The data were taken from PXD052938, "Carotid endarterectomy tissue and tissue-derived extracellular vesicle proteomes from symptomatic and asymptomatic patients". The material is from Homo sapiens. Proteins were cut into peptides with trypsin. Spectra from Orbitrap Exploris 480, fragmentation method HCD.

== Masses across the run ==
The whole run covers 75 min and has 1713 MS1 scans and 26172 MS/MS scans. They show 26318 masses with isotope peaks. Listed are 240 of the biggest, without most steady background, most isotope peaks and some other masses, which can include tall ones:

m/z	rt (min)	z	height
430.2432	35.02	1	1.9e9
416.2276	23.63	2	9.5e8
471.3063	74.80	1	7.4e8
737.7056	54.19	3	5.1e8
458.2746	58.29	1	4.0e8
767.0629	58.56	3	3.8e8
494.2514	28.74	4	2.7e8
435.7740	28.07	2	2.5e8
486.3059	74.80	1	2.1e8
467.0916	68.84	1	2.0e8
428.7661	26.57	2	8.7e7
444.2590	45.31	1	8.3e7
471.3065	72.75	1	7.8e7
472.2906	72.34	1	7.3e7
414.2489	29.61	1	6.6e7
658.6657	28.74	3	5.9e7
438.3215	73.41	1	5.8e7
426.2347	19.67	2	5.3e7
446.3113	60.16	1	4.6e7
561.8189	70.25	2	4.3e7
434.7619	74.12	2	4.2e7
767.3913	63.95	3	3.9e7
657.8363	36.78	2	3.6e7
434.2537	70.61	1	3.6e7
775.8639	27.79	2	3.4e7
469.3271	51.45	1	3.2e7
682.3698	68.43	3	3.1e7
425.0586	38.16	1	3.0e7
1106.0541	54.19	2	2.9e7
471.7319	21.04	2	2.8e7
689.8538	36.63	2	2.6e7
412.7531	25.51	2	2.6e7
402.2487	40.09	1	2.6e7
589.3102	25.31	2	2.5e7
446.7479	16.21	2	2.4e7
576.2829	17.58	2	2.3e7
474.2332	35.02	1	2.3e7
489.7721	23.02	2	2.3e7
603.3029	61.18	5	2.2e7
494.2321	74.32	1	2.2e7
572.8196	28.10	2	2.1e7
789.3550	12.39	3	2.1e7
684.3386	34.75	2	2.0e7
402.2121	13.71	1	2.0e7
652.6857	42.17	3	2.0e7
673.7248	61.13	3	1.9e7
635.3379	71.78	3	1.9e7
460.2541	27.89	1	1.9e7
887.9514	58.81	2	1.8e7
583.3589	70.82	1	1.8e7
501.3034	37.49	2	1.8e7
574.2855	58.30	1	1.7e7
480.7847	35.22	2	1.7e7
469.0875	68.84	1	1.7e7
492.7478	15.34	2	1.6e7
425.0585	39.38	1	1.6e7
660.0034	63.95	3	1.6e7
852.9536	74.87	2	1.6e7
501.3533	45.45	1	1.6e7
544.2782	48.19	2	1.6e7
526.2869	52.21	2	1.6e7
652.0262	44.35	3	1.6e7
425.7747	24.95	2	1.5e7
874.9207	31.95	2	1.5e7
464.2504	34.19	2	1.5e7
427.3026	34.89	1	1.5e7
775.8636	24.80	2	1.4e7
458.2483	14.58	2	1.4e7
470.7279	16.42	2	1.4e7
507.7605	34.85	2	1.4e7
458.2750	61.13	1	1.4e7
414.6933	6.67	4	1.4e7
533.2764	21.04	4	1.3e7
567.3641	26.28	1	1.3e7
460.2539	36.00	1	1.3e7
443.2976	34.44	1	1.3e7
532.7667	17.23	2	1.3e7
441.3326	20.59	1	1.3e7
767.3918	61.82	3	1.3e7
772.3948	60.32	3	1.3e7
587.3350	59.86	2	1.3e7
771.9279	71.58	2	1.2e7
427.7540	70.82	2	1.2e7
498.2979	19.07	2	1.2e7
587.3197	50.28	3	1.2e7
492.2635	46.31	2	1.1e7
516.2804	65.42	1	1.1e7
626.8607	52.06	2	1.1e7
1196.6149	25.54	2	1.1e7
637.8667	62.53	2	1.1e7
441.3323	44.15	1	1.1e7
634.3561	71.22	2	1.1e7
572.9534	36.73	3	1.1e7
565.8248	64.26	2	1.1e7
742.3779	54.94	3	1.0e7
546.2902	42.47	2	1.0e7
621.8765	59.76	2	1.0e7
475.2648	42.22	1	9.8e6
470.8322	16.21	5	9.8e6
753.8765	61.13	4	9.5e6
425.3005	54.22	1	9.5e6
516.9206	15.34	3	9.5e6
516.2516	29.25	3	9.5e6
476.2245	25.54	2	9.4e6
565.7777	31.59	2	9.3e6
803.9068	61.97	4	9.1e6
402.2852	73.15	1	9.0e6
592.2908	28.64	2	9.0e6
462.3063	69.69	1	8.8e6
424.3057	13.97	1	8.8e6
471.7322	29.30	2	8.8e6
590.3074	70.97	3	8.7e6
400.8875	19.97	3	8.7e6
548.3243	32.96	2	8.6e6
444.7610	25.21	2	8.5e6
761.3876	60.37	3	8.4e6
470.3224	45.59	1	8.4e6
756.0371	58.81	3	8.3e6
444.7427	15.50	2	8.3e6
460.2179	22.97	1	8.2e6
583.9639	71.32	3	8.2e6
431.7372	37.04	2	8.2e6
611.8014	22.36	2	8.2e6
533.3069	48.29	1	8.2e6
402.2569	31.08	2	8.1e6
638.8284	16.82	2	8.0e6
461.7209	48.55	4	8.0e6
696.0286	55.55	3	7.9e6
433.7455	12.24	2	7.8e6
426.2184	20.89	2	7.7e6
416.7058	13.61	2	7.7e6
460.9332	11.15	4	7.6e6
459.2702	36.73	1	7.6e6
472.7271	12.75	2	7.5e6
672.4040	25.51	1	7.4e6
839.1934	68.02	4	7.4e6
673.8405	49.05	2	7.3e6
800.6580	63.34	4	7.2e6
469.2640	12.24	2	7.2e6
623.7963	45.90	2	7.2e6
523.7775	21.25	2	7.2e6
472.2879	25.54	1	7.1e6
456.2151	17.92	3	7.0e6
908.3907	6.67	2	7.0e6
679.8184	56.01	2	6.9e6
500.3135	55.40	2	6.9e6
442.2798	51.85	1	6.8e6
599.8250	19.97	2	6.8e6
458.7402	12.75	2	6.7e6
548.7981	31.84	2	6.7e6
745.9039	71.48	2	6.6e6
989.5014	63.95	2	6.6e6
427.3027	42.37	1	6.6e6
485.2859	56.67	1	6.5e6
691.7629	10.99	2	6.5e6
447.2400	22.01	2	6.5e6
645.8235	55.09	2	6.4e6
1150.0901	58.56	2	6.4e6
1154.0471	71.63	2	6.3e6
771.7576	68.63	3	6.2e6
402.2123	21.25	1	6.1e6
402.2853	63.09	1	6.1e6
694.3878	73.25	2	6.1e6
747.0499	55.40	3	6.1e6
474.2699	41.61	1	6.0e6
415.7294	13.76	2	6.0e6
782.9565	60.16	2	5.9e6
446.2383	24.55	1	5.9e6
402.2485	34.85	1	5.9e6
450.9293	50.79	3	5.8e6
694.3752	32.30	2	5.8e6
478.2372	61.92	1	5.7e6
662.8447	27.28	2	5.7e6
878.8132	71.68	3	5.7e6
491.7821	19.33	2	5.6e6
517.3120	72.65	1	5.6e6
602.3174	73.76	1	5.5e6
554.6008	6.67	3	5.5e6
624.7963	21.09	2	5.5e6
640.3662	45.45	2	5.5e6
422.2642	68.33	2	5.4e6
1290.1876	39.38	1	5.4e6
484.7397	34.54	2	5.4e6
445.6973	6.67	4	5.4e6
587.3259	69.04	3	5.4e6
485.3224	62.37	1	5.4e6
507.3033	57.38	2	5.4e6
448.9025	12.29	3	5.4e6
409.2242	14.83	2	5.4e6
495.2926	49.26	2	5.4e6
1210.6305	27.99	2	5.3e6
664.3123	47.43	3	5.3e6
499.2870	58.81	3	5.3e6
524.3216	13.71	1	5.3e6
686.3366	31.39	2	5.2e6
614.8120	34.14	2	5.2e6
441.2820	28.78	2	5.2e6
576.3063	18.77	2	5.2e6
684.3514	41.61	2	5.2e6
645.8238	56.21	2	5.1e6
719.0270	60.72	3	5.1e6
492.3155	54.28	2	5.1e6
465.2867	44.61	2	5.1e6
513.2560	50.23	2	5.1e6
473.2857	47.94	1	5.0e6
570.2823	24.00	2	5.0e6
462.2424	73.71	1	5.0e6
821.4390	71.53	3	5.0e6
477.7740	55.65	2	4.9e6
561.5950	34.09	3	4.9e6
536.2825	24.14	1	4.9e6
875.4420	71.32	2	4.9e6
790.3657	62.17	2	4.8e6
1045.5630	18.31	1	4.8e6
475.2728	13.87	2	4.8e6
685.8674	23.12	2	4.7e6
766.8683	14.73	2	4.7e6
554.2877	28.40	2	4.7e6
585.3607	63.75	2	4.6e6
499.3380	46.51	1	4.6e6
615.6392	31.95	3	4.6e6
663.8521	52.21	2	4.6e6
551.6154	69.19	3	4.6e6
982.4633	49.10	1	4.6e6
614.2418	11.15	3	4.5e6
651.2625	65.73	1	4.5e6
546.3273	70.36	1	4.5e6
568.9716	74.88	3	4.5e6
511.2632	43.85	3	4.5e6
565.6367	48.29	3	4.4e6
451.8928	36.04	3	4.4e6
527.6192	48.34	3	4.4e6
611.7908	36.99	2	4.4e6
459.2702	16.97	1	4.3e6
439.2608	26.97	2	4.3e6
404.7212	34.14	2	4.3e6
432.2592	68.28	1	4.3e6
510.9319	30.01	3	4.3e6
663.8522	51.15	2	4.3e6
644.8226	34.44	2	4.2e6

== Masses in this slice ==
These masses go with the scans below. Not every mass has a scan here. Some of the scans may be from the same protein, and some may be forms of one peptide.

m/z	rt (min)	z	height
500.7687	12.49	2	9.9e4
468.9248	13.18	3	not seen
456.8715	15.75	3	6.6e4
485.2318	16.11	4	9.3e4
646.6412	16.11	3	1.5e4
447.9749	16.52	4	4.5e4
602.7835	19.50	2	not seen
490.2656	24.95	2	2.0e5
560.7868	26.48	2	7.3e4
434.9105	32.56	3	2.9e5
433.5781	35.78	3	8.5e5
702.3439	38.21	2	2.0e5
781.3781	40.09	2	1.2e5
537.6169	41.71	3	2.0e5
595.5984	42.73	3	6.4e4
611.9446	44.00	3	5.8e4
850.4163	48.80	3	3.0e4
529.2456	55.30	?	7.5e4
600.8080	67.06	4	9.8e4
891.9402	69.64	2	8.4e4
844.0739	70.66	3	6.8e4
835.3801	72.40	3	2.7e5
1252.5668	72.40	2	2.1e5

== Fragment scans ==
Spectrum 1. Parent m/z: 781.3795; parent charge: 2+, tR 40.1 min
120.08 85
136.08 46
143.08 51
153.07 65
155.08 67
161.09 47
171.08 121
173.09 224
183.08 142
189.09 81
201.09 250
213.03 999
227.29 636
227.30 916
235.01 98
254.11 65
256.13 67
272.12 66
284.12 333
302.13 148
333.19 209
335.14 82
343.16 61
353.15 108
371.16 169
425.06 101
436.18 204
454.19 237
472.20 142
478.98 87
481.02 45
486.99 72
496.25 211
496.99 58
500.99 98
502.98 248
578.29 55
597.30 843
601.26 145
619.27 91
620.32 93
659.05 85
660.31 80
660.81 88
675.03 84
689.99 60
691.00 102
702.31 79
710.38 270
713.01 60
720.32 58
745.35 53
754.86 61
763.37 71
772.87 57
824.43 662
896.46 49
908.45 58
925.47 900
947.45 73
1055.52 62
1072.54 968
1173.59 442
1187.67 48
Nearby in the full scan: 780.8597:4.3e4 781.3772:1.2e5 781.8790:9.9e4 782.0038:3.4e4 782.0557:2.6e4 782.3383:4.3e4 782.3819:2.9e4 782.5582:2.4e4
Annotation: y9 1072.54; y8 925.47; y5 597.30; y7 824.43; y10 1173.59; b3-H2O 284.12; y6 710.38; b2 201.09; a2 173.09; y4 496.25; y3 333.19; b4-H2O 371.16; b3 302.13; b2-H2O 183.08; b5-H2O 472.20; internal-TS-H2O 171.08; b6-H2O 619.27; immonium F 120.08; internal-TS 189.09; b9-H2O 947.45; y9-NH3 1055.52; b7-H2O 720.32; y8-NH3 908.45; y10-H2O^2 578.29; internal-TS-CO 161.09; immonium Y 136.08
Top candidate: EATSTFTNITYRGT
Confidence in the match: 99%
Source protein: Integrin beta-3 (ITGB3, P05106)

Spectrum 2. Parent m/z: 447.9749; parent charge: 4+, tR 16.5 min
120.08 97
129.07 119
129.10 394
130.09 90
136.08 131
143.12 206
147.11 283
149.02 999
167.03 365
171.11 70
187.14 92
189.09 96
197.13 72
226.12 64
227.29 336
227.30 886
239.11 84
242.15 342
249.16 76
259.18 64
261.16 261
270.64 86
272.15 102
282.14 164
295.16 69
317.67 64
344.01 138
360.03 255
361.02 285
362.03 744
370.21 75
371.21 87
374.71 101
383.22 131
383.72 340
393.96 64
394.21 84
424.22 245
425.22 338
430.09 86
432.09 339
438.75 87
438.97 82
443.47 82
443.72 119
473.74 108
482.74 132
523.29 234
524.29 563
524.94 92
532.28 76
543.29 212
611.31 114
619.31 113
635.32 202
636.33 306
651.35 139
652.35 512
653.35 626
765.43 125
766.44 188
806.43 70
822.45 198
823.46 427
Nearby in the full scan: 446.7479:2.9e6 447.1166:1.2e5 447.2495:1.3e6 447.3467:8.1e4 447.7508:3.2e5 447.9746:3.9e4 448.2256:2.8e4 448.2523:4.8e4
Annotation: y1-H2O 129.10; y1 147.11; y8^2 482.74; precursor-NH3^4 443.72; y11^2 611.31; y8-H2O^2 473.74; immonium F 120.08; a2 189.09; y14^3 524.94; y1-NH3 130.09; y14^4+i 394.21; precursor-H2O^4 443.47; y9^2 532.28; y5^2 295.16; y14^4 393.96
Top candidate: SEHTLGTVHTHSAHFK
Confidence in the match: 85%
Source protein: Amine oxidase [copper-containing] 3 (AOC3, Q16853)

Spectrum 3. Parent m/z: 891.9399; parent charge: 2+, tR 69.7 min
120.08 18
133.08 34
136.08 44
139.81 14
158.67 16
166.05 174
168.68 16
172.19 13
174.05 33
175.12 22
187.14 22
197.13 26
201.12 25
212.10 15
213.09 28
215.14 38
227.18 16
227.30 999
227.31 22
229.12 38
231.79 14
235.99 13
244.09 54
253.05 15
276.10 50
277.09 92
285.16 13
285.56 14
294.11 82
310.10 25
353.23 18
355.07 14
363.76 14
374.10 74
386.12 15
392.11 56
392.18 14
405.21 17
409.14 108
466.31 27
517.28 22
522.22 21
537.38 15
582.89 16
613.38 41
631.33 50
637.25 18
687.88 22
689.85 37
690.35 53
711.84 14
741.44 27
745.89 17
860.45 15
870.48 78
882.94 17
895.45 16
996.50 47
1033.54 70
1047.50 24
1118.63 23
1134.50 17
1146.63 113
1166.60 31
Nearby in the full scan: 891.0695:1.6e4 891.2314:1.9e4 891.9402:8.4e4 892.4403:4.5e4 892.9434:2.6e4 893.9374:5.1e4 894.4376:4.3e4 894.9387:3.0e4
Annotation: y1 166.05; b9 1146.63; y3 409.14; y2-NH3 277.09; y2 294.11; b7 870.48; b8 1033.54; y3-NH3 392.11; y2-H2O 276.10; b10^2 631.33; immonium Y 136.08; b5 613.38; b4 466.31; b6 741.44; a9 1118.63; b11^2 687.88; b8^2 517.28; y4 522.22; y5 637.25; b3 353.23; immonium F 120.08; precursor-H2O^2 882.94; internal-YLD 392.18
Top candidate: RPVLFQEYLDIDQM(+15.99)
Confidence in the match: 99%
Source protein: Amine oxidase [copper-containing] 3 (AOC3, Q16853)

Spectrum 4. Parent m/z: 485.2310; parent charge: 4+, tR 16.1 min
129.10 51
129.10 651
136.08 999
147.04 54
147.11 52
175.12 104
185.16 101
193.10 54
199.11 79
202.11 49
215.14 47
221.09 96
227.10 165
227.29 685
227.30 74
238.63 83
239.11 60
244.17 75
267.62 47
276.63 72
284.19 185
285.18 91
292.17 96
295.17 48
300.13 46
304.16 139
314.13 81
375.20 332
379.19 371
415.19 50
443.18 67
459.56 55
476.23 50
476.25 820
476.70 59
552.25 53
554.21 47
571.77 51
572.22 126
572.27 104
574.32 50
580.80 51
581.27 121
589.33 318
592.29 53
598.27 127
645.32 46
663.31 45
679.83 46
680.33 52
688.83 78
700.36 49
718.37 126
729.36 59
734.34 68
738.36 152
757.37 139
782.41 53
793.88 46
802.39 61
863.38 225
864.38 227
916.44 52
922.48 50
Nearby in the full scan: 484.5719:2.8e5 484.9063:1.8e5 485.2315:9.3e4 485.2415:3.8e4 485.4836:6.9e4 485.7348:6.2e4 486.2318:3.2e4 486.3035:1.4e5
Annotation: immonium Y 136.08; y14^2 738.36; b2 221.09; y13^2 688.83; y5^2 276.63; y15^2 802.39; y14-H2O^2 729.36; y13^3 459.56; a2 193.10; y17^3 592.29; y5 552.25; y13-H2O^2+i 680.33; y11^2 580.80; y4 415.19; y9 922.48; y5-H2O^2 267.62; y13-H2O^2 679.83; y12^2 645.32; y15-NH3^2 793.88; internal-GNQ 300.13
Top candidate: YGNQVSEHTLGTVHTHSA
Confidence in the match: 90%
Source protein: Amine oxidase [copper-containing] 3 (AOC3, Q16853)

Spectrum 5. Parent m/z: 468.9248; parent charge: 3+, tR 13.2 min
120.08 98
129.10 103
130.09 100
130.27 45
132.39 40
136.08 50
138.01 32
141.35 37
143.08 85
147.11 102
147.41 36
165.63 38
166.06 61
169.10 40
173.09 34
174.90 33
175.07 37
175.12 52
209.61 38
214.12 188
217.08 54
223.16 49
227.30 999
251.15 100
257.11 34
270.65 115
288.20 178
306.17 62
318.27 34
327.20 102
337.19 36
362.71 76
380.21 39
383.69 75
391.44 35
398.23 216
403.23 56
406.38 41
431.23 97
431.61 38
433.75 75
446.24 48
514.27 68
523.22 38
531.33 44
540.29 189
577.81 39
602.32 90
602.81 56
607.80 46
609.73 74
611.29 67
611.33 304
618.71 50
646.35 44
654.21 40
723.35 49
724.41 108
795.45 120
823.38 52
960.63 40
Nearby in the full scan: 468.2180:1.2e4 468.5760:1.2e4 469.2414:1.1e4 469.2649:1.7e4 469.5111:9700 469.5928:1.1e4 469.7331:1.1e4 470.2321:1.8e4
Annotation: y2 288.20; b2 251.15; y12^3 431.23; y3 403.23; y1 175.12; a2 223.16; y6 646.35; b7^2 380.21; y11^2 577.81
Top candidate: LHKPPADSGVDLR
Confidence in the match: 90%
Source protein: Monocarboxylate transporter 4 (SLC16A3, O15427)
Likely interfering peptide: AAALAHLDR/2 at m/z 469.26, with b2 143.08; b3 214.12; b4 327.20; y4 540.29; y5 611.33; y6 724.41; y7 795.45

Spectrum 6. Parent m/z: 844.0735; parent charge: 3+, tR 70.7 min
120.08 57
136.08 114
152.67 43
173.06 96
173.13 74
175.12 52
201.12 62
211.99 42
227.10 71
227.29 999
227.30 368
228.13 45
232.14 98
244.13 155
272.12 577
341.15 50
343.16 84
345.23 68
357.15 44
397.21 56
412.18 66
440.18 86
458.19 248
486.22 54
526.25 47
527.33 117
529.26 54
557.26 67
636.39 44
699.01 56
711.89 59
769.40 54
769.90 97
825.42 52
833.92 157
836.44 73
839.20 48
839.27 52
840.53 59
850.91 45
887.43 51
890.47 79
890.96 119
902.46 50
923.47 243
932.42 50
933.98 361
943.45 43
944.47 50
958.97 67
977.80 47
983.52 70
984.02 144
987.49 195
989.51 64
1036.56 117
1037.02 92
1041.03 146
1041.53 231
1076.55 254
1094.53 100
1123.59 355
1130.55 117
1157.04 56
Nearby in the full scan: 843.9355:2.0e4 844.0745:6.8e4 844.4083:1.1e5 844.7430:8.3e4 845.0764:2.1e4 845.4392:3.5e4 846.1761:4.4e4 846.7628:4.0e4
Annotation: b3 272.12; b5 458.19; y18^2 987.49; a3 244.13; y20^2 1094.53; y2 232.14; b2 173.06; y19^2 1037.02; b5-H2O 440.18; b4 343.16; y3 345.23; b6 557.26; a6 529.26; y1 175.12; y16^2 887.43; internal-GVA 228.13; y8 943.45
Top candidate: DGVADVSIEDSVISLSGDH(+15.99)C(+57.02)IIGR
Confidence in the match: 35%
Source protein: Superoxide dismutase [Cu-Zn] (SOD1, P00441), if the peptide is right

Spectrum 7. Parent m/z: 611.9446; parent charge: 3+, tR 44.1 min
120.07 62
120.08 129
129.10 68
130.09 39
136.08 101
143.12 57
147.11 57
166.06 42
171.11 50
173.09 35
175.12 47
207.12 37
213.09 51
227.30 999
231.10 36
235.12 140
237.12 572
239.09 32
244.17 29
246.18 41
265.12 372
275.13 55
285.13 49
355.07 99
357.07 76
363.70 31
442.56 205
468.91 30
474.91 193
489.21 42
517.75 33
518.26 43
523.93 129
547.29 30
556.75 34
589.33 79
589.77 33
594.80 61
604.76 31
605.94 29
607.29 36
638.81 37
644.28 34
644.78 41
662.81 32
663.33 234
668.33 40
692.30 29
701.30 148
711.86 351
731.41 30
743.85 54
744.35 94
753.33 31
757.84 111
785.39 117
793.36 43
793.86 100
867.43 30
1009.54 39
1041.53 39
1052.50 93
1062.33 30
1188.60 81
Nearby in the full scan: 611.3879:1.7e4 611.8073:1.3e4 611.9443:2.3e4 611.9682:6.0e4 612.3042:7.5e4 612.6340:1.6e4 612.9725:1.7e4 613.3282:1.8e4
Annotation: b12^2 701.30; immonium F 120.08; b13^2 757.84; immonium Y 136.08; y1 120.07; b2 275.13; b14^2 793.36; b8^2 489.21; b10^2+i 644.78; y2-H2O 231.10; b10^2 644.28; b4^2 239.09; b6 753.33; precursor-H2O^3 605.94; b12-H2O^2 692.30
Top candidate: HHSDLYSHYFGGLAET
Confidence in the match: 90%
Source protein: Amine oxidase [copper-containing] 3 (AOC3, Q16853)

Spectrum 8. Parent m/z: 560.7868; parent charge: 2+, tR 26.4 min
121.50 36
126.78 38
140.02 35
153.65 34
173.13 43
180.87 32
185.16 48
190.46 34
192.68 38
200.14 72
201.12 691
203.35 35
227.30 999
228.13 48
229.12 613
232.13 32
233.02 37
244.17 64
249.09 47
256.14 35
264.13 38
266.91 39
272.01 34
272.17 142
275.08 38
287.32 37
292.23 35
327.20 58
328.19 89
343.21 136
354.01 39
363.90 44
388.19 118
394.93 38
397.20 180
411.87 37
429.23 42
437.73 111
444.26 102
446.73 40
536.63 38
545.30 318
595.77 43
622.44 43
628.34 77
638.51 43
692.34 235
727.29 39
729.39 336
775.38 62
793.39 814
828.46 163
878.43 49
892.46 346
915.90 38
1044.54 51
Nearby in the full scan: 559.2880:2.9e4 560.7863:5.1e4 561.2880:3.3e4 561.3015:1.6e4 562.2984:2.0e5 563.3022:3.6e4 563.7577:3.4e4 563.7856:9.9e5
Annotation: y7 793.39; a2 201.12; b2 229.12; y8 892.46; y7-CH4SO 729.39; y5 545.30; y6 692.34; y7^2 397.20; y8-CH4SO 828.46; y2 272.17; y3 343.21; y7-H2O^2 388.19; y8-H2O^2 437.73; y4 444.26; b3 328.19; y6-CH4SO 628.34; y7-H2O 775.38; internal-TM(+15.99) 249.09; b4 429.23; y8^2 446.73
Top candidate: N(+0.98)LVTM(+15.99)TTAPR
Confidence in the match: 98%
Source protein: Amine oxidase [copper-containing] 3 (AOC3, Q16853)

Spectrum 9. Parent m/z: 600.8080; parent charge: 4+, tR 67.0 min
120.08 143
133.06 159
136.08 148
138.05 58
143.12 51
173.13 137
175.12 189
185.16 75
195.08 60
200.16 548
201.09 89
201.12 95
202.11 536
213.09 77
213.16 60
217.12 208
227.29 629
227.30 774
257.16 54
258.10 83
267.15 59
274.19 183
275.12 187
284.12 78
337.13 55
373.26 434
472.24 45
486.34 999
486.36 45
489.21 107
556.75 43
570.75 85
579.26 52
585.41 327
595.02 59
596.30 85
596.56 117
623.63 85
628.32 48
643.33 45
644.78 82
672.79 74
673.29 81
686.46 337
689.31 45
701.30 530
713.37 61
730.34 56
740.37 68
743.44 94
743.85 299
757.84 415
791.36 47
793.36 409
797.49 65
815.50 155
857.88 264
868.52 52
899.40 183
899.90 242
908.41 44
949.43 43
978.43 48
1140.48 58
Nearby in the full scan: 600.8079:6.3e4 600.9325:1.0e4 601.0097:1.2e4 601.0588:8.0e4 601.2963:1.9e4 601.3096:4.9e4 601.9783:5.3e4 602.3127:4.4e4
Compared with scan 7, the neutral mass is about 566.39 Da heavier. Shared peaks include that scan's b2, b8^2, b12^2, b13^2 and b14^2. Moved by the same mass: scan 7's y1 to 686.46 (y6 here).
Annotation: y4 486.34; b12^2 701.30; y3 373.26; b13^2 757.84; b14^2 793.36; y6 686.46; y5 585.41; b15^2 857.88; b16-H2O^2+i 899.90; y1 175.12; b2 275.12; y2 274.19; b16-H2O^2 899.40; y7 815.50; immonium Y 136.08; immonium F 120.08; internal-TV-CO 173.13; precursor-NH3^4 596.56; b8^2 489.21; internal-TV 201.12; internal-AE 201.09; precursor-H2O^4 596.30; b9^2 570.75; b11^2+i 673.29; internal-VL-CO 185.16; b11^2 672.79; y7-H2O 797.49; internal-VL 213.16; b9 1140.48; y2-NH3 257.16; y8-H2O 868.52; b16^2 908.41
Top candidate: HHSDLYSHYFGGLAETVLVVR
Confidence in the match: 99%
Source protein: Amine oxidase [copper-containing] 3 (AOC3, Q16853)

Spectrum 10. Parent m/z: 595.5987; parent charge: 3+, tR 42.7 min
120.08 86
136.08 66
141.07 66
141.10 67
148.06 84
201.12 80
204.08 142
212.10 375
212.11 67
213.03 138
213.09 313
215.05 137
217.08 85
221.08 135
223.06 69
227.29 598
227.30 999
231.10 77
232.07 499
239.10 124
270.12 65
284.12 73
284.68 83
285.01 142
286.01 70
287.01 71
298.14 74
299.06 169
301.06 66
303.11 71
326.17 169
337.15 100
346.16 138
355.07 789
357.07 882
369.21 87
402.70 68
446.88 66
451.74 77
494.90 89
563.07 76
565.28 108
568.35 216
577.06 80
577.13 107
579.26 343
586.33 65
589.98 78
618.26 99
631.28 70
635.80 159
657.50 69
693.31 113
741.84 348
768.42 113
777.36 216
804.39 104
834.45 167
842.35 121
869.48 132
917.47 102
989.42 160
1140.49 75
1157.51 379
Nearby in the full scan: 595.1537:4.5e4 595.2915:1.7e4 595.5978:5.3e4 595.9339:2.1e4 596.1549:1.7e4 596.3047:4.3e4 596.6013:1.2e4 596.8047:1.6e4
Annotation: b2 232.07; y11 1157.51; y14^2 741.84; y11^2 579.26; y15^2 777.36; internal-PDL 326.17; y9 989.42; y12^2 635.80; a2 204.08; y8 842.35; y13^2 693.31; y6 618.26; y14^3 494.90; immonium F 120.08; y11-NH3 1140.49; internal-APD 284.12; b3 303.11; y2 270.12
Top candidate: AC(+57.02)APDLPAFSHGGFSHN
Confidence in the match: 99%
Source protein: Amine oxidase [copper-containing] 3 (AOC3, Q16853)

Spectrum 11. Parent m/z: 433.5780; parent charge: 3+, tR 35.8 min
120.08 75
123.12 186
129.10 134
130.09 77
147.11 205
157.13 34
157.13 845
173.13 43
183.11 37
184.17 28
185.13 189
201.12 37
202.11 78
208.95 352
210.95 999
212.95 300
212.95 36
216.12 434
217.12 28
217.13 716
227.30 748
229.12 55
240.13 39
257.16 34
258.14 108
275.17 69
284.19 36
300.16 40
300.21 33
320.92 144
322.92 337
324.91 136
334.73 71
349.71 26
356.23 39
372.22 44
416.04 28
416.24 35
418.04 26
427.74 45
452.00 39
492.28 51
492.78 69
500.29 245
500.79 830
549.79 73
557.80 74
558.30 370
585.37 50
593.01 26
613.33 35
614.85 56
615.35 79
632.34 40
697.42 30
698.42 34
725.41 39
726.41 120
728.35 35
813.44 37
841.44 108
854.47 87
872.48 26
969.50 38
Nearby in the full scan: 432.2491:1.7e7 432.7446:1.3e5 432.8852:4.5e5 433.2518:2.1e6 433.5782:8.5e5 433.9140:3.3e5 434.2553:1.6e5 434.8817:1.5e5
Annotation: a2 157.13; y8^2 500.29; y1 147.11; b2 185.13; y1-H2O 129.10; y2-NH3 258.14; y1-NH3 130.09; y9^2 557.80; y2 275.17; b3 300.16; y6^2 416.24; y2-H2O 257.16
Top candidate: ALDPARWTIQK
Confidence in the match: 99%
Source protein: Amine oxidase [copper-containing] 3 (AOC3, Q16853)

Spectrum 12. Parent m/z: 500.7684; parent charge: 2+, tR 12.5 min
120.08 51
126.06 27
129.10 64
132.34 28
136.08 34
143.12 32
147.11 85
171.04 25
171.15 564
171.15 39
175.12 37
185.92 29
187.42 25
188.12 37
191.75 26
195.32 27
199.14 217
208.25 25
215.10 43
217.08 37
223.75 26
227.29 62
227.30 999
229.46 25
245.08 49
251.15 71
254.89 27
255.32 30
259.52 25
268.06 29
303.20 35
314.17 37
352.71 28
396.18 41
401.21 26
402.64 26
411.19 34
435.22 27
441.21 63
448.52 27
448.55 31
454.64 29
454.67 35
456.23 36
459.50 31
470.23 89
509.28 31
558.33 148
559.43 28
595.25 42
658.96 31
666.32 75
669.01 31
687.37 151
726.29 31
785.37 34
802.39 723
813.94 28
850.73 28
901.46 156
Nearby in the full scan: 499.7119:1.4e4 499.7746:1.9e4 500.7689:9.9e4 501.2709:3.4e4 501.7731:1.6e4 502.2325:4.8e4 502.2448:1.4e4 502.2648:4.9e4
Annotation: y8 802.39; a2 171.15; b2 199.14; y9 901.46; y7 687.37; y6 558.33; y1 147.11; y1-H2O 129.10; internal-DE 245.08; internal-VD 215.10; internal-DE-CO 217.08; b3 314.17; y3 303.20; y8-NH3 785.37
Top candidate: VVDEGPTGVK
Confidence in the match: 99%
Source protein: Monocarboxylate transporter 4 (SLC16A3, O15427)

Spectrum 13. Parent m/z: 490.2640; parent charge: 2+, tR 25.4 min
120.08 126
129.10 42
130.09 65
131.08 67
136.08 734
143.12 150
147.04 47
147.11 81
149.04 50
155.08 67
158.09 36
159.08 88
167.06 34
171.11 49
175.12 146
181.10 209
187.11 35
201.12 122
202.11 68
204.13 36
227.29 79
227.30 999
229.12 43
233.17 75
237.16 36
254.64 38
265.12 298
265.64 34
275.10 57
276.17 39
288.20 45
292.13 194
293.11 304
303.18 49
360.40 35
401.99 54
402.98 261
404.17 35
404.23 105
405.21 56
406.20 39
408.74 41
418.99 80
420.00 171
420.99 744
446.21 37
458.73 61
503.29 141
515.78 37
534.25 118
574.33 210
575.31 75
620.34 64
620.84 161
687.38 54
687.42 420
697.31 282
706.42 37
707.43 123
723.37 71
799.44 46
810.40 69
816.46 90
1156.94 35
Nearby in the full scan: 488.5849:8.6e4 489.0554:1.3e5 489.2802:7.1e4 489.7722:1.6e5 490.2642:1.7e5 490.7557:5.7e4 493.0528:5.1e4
Annotation: immonium Y 136.08; y6 687.42; b2 293.11; a2 265.12; y5 574.33; y1 175.12; y4 503.29; y3 404.23; y7 816.46; b2-H2O 275.10; y2 303.18; b3 406.20; y1-NH3 158.09
Top candidate: YQ(+0.98)LAVTQR
Confidence in the match: 99%
Source protein: Amine oxidase [copper-containing] 3 (AOC3, Q16853)

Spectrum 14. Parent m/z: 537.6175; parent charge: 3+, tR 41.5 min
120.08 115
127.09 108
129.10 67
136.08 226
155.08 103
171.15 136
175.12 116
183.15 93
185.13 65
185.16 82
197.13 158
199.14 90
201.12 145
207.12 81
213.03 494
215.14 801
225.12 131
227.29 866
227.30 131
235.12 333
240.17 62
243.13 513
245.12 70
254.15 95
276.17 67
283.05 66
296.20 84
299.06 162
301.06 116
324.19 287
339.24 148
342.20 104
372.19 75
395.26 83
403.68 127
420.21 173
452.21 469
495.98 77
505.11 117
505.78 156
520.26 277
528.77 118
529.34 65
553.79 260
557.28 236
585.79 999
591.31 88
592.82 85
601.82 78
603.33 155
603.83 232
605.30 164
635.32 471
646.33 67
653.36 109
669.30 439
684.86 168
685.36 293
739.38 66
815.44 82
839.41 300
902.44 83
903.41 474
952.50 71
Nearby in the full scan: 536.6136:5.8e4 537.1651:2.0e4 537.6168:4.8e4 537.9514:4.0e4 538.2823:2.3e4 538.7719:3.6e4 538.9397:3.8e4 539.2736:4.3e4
Annotation: y10^2 585.79; a2 215.14; b2 243.13; y7 903.41; y11^2 635.32; y7^2 452.21; y5 669.30; internal-PH 235.12; y7-CH4SO 839.41; b3-H2O 324.19; y10-CH4SO^2 553.79; y9^2 557.28; immonium Y 136.08; y7-CH4SO^2 420.21; y12^2 684.86; y5-CH4SO 605.30; y11-CH4SO^2 603.33; internal-VV-CO 171.15; b2-H2O 225.12; y6^2 403.68; y1 175.12; internal-GP-CO 127.09; b3 342.20; internal-GP 155.08; internal-VGP 254.15; internal-VV 199.14; internal-PH-CO 207.12; y8-CH4SO 952.50
Top candidate: ELVVGPLPHPSYM(+15.99)R
Confidence in the match: 90%
Lower-ranked matches: ELVVGPLPHP(+15.99)SYMR (10%)
Source protein: Amine oxidase [copper-containing] 3 (AOC3, Q16853) (or a close relative)

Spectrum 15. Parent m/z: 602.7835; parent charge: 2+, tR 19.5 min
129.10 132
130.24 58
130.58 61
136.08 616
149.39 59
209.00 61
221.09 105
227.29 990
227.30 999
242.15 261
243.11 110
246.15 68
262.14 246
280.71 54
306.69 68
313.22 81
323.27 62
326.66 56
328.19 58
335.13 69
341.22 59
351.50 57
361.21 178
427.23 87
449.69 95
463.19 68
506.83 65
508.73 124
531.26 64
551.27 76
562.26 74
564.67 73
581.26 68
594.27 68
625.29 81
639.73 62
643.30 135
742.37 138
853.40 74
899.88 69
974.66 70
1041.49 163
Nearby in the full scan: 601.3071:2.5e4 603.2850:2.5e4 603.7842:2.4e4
Annotation: immonium Y 136.08; y10 1041.49; y7 742.37; y6 643.30; b9^2 508.73; b2 221.09; b8-NH3^2 449.69; y4 427.23; y6-H2O 625.29; b5 562.26; y8-NH3 853.40; b3 335.13; precursor-NH3^2 594.27; b4 463.19
Top candidate: YGNQVSEHTLG
Confidence in the match: 99%
Source protein: Amine oxidase [copper-containing] 3 (AOC3, Q16853)

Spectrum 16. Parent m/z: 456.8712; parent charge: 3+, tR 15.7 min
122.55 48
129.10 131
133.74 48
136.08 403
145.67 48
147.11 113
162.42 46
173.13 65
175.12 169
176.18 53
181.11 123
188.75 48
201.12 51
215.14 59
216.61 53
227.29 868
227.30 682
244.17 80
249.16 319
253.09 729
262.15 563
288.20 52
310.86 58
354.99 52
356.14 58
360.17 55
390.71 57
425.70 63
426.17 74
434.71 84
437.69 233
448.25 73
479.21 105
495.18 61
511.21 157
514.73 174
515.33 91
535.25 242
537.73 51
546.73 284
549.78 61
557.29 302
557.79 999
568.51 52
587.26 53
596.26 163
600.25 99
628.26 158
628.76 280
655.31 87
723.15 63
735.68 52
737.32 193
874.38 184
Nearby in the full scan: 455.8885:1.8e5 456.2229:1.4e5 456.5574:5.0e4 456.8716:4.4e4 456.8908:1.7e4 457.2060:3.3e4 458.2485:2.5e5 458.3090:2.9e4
Annotation: y2 262.15; immonium Y 136.08; a2 249.16; y9^2 546.73; y5 535.25; y7^2 437.69; y6 737.32; y7 874.38; y9-CH4SO^2 514.73; y1 175.12; y10-CH4SO^2 596.26; y10^2 628.26; y8^2 511.21; y8-CH4SO^2 479.21; internal-AM(+15.99)H 356.14; y9-H2O^2 537.73
Top candidate: IYAM(+15.99)HW(+15.99)GTDSR
Confidence in the match: 75%
Source protein: Guanine nucleotide-binding protein G(I)/G(S)/G(T) subunit beta-2 (GNB2, P62879) (or a close relative), if the peptide is right

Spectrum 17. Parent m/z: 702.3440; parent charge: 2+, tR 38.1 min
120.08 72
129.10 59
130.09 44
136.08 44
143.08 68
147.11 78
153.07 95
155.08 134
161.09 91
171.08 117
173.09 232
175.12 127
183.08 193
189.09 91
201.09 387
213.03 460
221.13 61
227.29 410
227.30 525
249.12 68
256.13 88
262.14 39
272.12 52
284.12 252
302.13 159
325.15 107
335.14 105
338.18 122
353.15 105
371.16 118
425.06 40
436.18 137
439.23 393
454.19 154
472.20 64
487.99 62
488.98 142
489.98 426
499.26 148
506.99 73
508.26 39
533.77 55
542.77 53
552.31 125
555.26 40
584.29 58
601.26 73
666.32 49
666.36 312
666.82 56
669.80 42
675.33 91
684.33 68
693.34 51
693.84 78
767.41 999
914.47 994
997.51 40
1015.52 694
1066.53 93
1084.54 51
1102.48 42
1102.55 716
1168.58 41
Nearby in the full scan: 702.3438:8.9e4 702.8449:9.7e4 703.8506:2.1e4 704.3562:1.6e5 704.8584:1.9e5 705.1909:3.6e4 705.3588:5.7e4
Against scan 1, this peptide measures about 158.07 Da lighter. Shared peaks include that scan's b2 and b3. Shifted by that mass: scan 1's y3 to 175.12 (y1 here), y4 to 338.18 (y2 here), y5 to 439.23 (y3 here), y6 to 552.31 (y4 here), y7 to 666.36 (y5 here).
Annotation: y6 767.41; y7 914.47; y9 1102.55; y8 1015.52; y3 439.23; b2 201.09; y5 666.36; b3-H2O 284.12; a2 173.09; b2-H2O 183.08; b3 302.13; y8-H2O^2 499.26; y1 175.12; y4 552.31; y2 338.18; b4-H2O 371.16; internal-TS-H2O 171.08; internal-TS 189.09; internal-TS-CO 161.09; precursor-H2O^2+i 693.84; immonium F 120.08; internal-TF 249.12; b5-H2O 472.20; internal-TF-CO 221.13; y9-H2O^2 542.77; precursor-H2O^2 693.34; y9-H2O 1084.54; immonium Y 136.08; y8-H2O 997.51; y8^2 508.26
Top candidate: EATSTFTNITYR
Confidence in the match: 99%
Source protein: Integrin beta-3 (ITGB3, P05106)

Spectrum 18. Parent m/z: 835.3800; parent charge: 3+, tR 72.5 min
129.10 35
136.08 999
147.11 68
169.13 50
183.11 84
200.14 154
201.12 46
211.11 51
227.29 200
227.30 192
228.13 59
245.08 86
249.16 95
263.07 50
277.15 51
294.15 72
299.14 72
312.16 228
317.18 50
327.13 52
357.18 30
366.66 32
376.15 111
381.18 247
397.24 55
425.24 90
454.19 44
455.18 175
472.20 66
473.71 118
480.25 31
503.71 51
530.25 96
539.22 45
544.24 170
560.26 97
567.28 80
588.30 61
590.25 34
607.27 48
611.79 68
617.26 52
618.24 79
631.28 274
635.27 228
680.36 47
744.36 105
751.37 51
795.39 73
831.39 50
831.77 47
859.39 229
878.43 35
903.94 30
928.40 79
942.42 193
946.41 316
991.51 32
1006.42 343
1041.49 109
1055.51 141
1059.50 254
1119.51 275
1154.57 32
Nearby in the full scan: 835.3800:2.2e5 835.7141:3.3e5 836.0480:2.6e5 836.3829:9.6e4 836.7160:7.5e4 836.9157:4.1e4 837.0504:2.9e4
Annotation: immonium Y 136.08; y8 1006.42; b8 946.41; y9 1119.51; y5 631.28; b9 1059.50; y3 381.18; y7 859.39; internal-PVD 312.16; b5 635.27; y8-CH4SO 942.42; b4-NH3 455.18; y4 544.24; a2 200.14; y9-CH4SO 1055.51; internal-LM(+15.99)D 376.15; b9-H2O 1041.49; y6 744.36; y9^2 560.26; internal-IY-CO 249.16; internal-PVDI 425.24; internal-ED 245.08; internal-LS-H2O 183.11; y5-CH4SO 567.28; b8-H2O 928.40; b5-NH3 618.24; y7-CH4SO 795.39; internal-YY-CO 299.14; y2 294.15; y1 147.11; b4 472.20; internal-PVDIY 588.30; b2 228.13; b5-H2O 617.26; internal-YY 327.13; y8^2 503.71; internal-IY 277.15; b2-NH3 211.11; internal-PVDIYY 751.37; y3-CH4SO 317.18; b7 831.39; internal-M(+15.99)D 263.07; a5 607.27; y6-CH4SO 680.36; internal-LS 201.12; internal-YLM(+15.99)D 539.22; b4-H2O 454.19; y1-H2O 129.10; y4-CH4SO 480.25; b3 357.18
Top candidate: QVEDYPVDIYYLM(+15.99)DLSYSM(+15.99)K
Confidence in the match: 99%
Source protein: Integrin beta-3 (ITGB3, P05106)

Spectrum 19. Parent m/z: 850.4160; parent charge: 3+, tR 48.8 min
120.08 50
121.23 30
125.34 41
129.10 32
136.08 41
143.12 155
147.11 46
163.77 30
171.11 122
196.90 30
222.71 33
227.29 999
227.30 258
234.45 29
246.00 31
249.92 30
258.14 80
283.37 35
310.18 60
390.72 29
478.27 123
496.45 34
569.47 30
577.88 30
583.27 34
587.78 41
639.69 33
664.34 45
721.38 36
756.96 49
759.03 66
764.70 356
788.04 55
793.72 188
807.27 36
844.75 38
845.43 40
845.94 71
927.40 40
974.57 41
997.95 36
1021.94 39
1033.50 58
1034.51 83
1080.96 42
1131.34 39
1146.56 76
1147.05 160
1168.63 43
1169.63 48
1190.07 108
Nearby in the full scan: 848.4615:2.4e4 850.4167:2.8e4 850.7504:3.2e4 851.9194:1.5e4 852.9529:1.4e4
Annotation: y20^3 764.70; y21^3 793.72; y20^2+i 1147.05; a2 143.12; y4 478.27; b2 171.11; y21^2 1190.07; b3 258.14; y20^2 1146.56; y15^2+i 845.94; y2 310.18; y18^2 1033.50; immonium F 120.08; y1 147.11; immonium Y 136.08; y9 974.57; y15^2 845.43; precursor-NH3^3 844.75; y13^2 721.38; y1-H2O 129.10
Top candidate: AVSPENM(+31.99)VTFSENHGVVIQPAYK
Confidence in the match: 40%
Source protein: OX-2 membrane glycoprotein (CD200, P41217), if the peptide is right

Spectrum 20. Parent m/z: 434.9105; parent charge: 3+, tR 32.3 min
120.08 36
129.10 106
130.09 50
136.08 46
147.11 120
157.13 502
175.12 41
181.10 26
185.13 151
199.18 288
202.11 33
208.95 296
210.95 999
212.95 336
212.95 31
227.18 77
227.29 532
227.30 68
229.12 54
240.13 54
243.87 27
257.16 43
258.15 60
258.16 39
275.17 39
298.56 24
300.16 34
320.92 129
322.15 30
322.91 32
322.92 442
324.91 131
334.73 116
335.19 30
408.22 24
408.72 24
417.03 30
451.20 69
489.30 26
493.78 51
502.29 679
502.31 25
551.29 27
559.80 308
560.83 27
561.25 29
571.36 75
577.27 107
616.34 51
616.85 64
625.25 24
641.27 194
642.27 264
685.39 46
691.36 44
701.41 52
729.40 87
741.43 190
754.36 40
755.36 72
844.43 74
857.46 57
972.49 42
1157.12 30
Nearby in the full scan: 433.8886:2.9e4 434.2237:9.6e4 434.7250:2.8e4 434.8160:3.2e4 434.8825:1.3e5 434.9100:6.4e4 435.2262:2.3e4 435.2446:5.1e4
Against scan 11, the neutral mass is about 4.00 Da heavier. The peaks in common include scan 11's b2, b3, y1 and y2. Moved by the same mass, divided by the ion's charge: that scan's y8^2 to 502.29, y9^2 to 559.80.
Annotation: y8^2 502.29; a2 157.13; y9^2 559.80; b2 185.13; y1 147.11; y1-H2O 129.10; internal-PARW(+3.99)TI 729.40; y10^2+i 616.85; y2-NH3 258.15; y8-NH3^2 493.78; y10^2 616.34; y1-NH3 130.09; y2-H2O 257.16; y2 275.17; b3 300.16; y8^3 335.19; y9-NH3^2 551.29; y4 489.30
Top candidate: ALDPARW(+3.99)TIQK
Confidence in the match: 85%
Source protein: Amine oxidase [copper-containing] 3 (AOC3, Q16853)

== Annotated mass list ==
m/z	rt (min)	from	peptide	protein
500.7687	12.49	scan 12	VVDEGPTGVK	SLC16A3
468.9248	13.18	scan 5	LHKPPADSGVDLR	SLC16A3
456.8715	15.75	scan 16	IYAM(+15.99)HW(+15.99)GTDSR (uncertain)	GNB2 (or a close relative), if the peptide is right
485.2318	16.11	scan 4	YGNQVSEHTLGTVHTHSA	AOC3
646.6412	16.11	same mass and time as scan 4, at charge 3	YGNQVSEHTLGTVHTHSA	AOC3
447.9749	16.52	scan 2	SEHTLGTVHTHSAHFK	AOC3
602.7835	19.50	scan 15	YGNQVSEHTLG	AOC3
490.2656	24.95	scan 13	YQ(+0.98)LAVTQR	AOC3
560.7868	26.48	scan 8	N(+0.98)LVTM(+15.99)TTAPR	AOC3
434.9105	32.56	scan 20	ALDPARW(+3.99)TIQK	AOC3
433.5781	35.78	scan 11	ALDPARWTIQK	AOC3
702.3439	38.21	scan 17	EATSTFTNITYR	ITGB3
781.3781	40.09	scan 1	EATSTFTNITYRGT	ITGB3
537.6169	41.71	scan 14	ELVVGPLPHPSYM(+15.99)R (site uncertain)	AOC3 (or a close relative)
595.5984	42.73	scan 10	AC(+57.02)APDLPAFSHGGFSHN	AOC3
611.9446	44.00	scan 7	HHSDLYSHYFGGLAET	AOC3
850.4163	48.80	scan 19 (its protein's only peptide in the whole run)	AVSPENM(+31.99)VTFSENHGVVIQPAYK (only a guess)	CD200, if the peptide is right (rests on one peptide)
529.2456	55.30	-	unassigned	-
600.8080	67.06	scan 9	HHSDLYSHYFGGLAETVLVVR	AOC3
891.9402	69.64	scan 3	RPVLFQEYLDIDQM(+15.99)	AOC3
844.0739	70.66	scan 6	DGVADVSIEDSVISLSGDH(+15.99)C(+57.02)IIGR (only a guess)	SOD1, if the peptide is right
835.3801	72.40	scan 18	QVEDYPVDIYYLM(+15.99)DLSYSM(+15.99)K	ITGB3
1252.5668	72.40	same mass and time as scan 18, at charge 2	QVEDYPVDIYYLM(+15.99)DLSYSM(+15.99)K	ITGB3

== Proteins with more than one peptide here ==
- Scans 1, 17 and 18: 3 peptides of Integrin beta-3 (ITGB3, P05106). These scans cover residues 132-151 and 775-788 of its 788 residues.
- Scans 2, 3, 4, 7, 8, 9, 10, 11, 13, 14, 15 and 20: 11 peptides of Amine oxidase [copper-containing] 3 (AOC3, Q16853). These scans cover residues 140-153, 169-182, 207-216, 253-263, 443-463, 507-527, 630-637 and 747-763 of its 763 residues. 1 of the peptides could also come from a close relative.
- Scans 5 and 12: 2 peptides of Monocarboxylate transporter 4 (SLC16A3, O15427). These scans cover residues 5-14 and 429-441 of its 465 residues.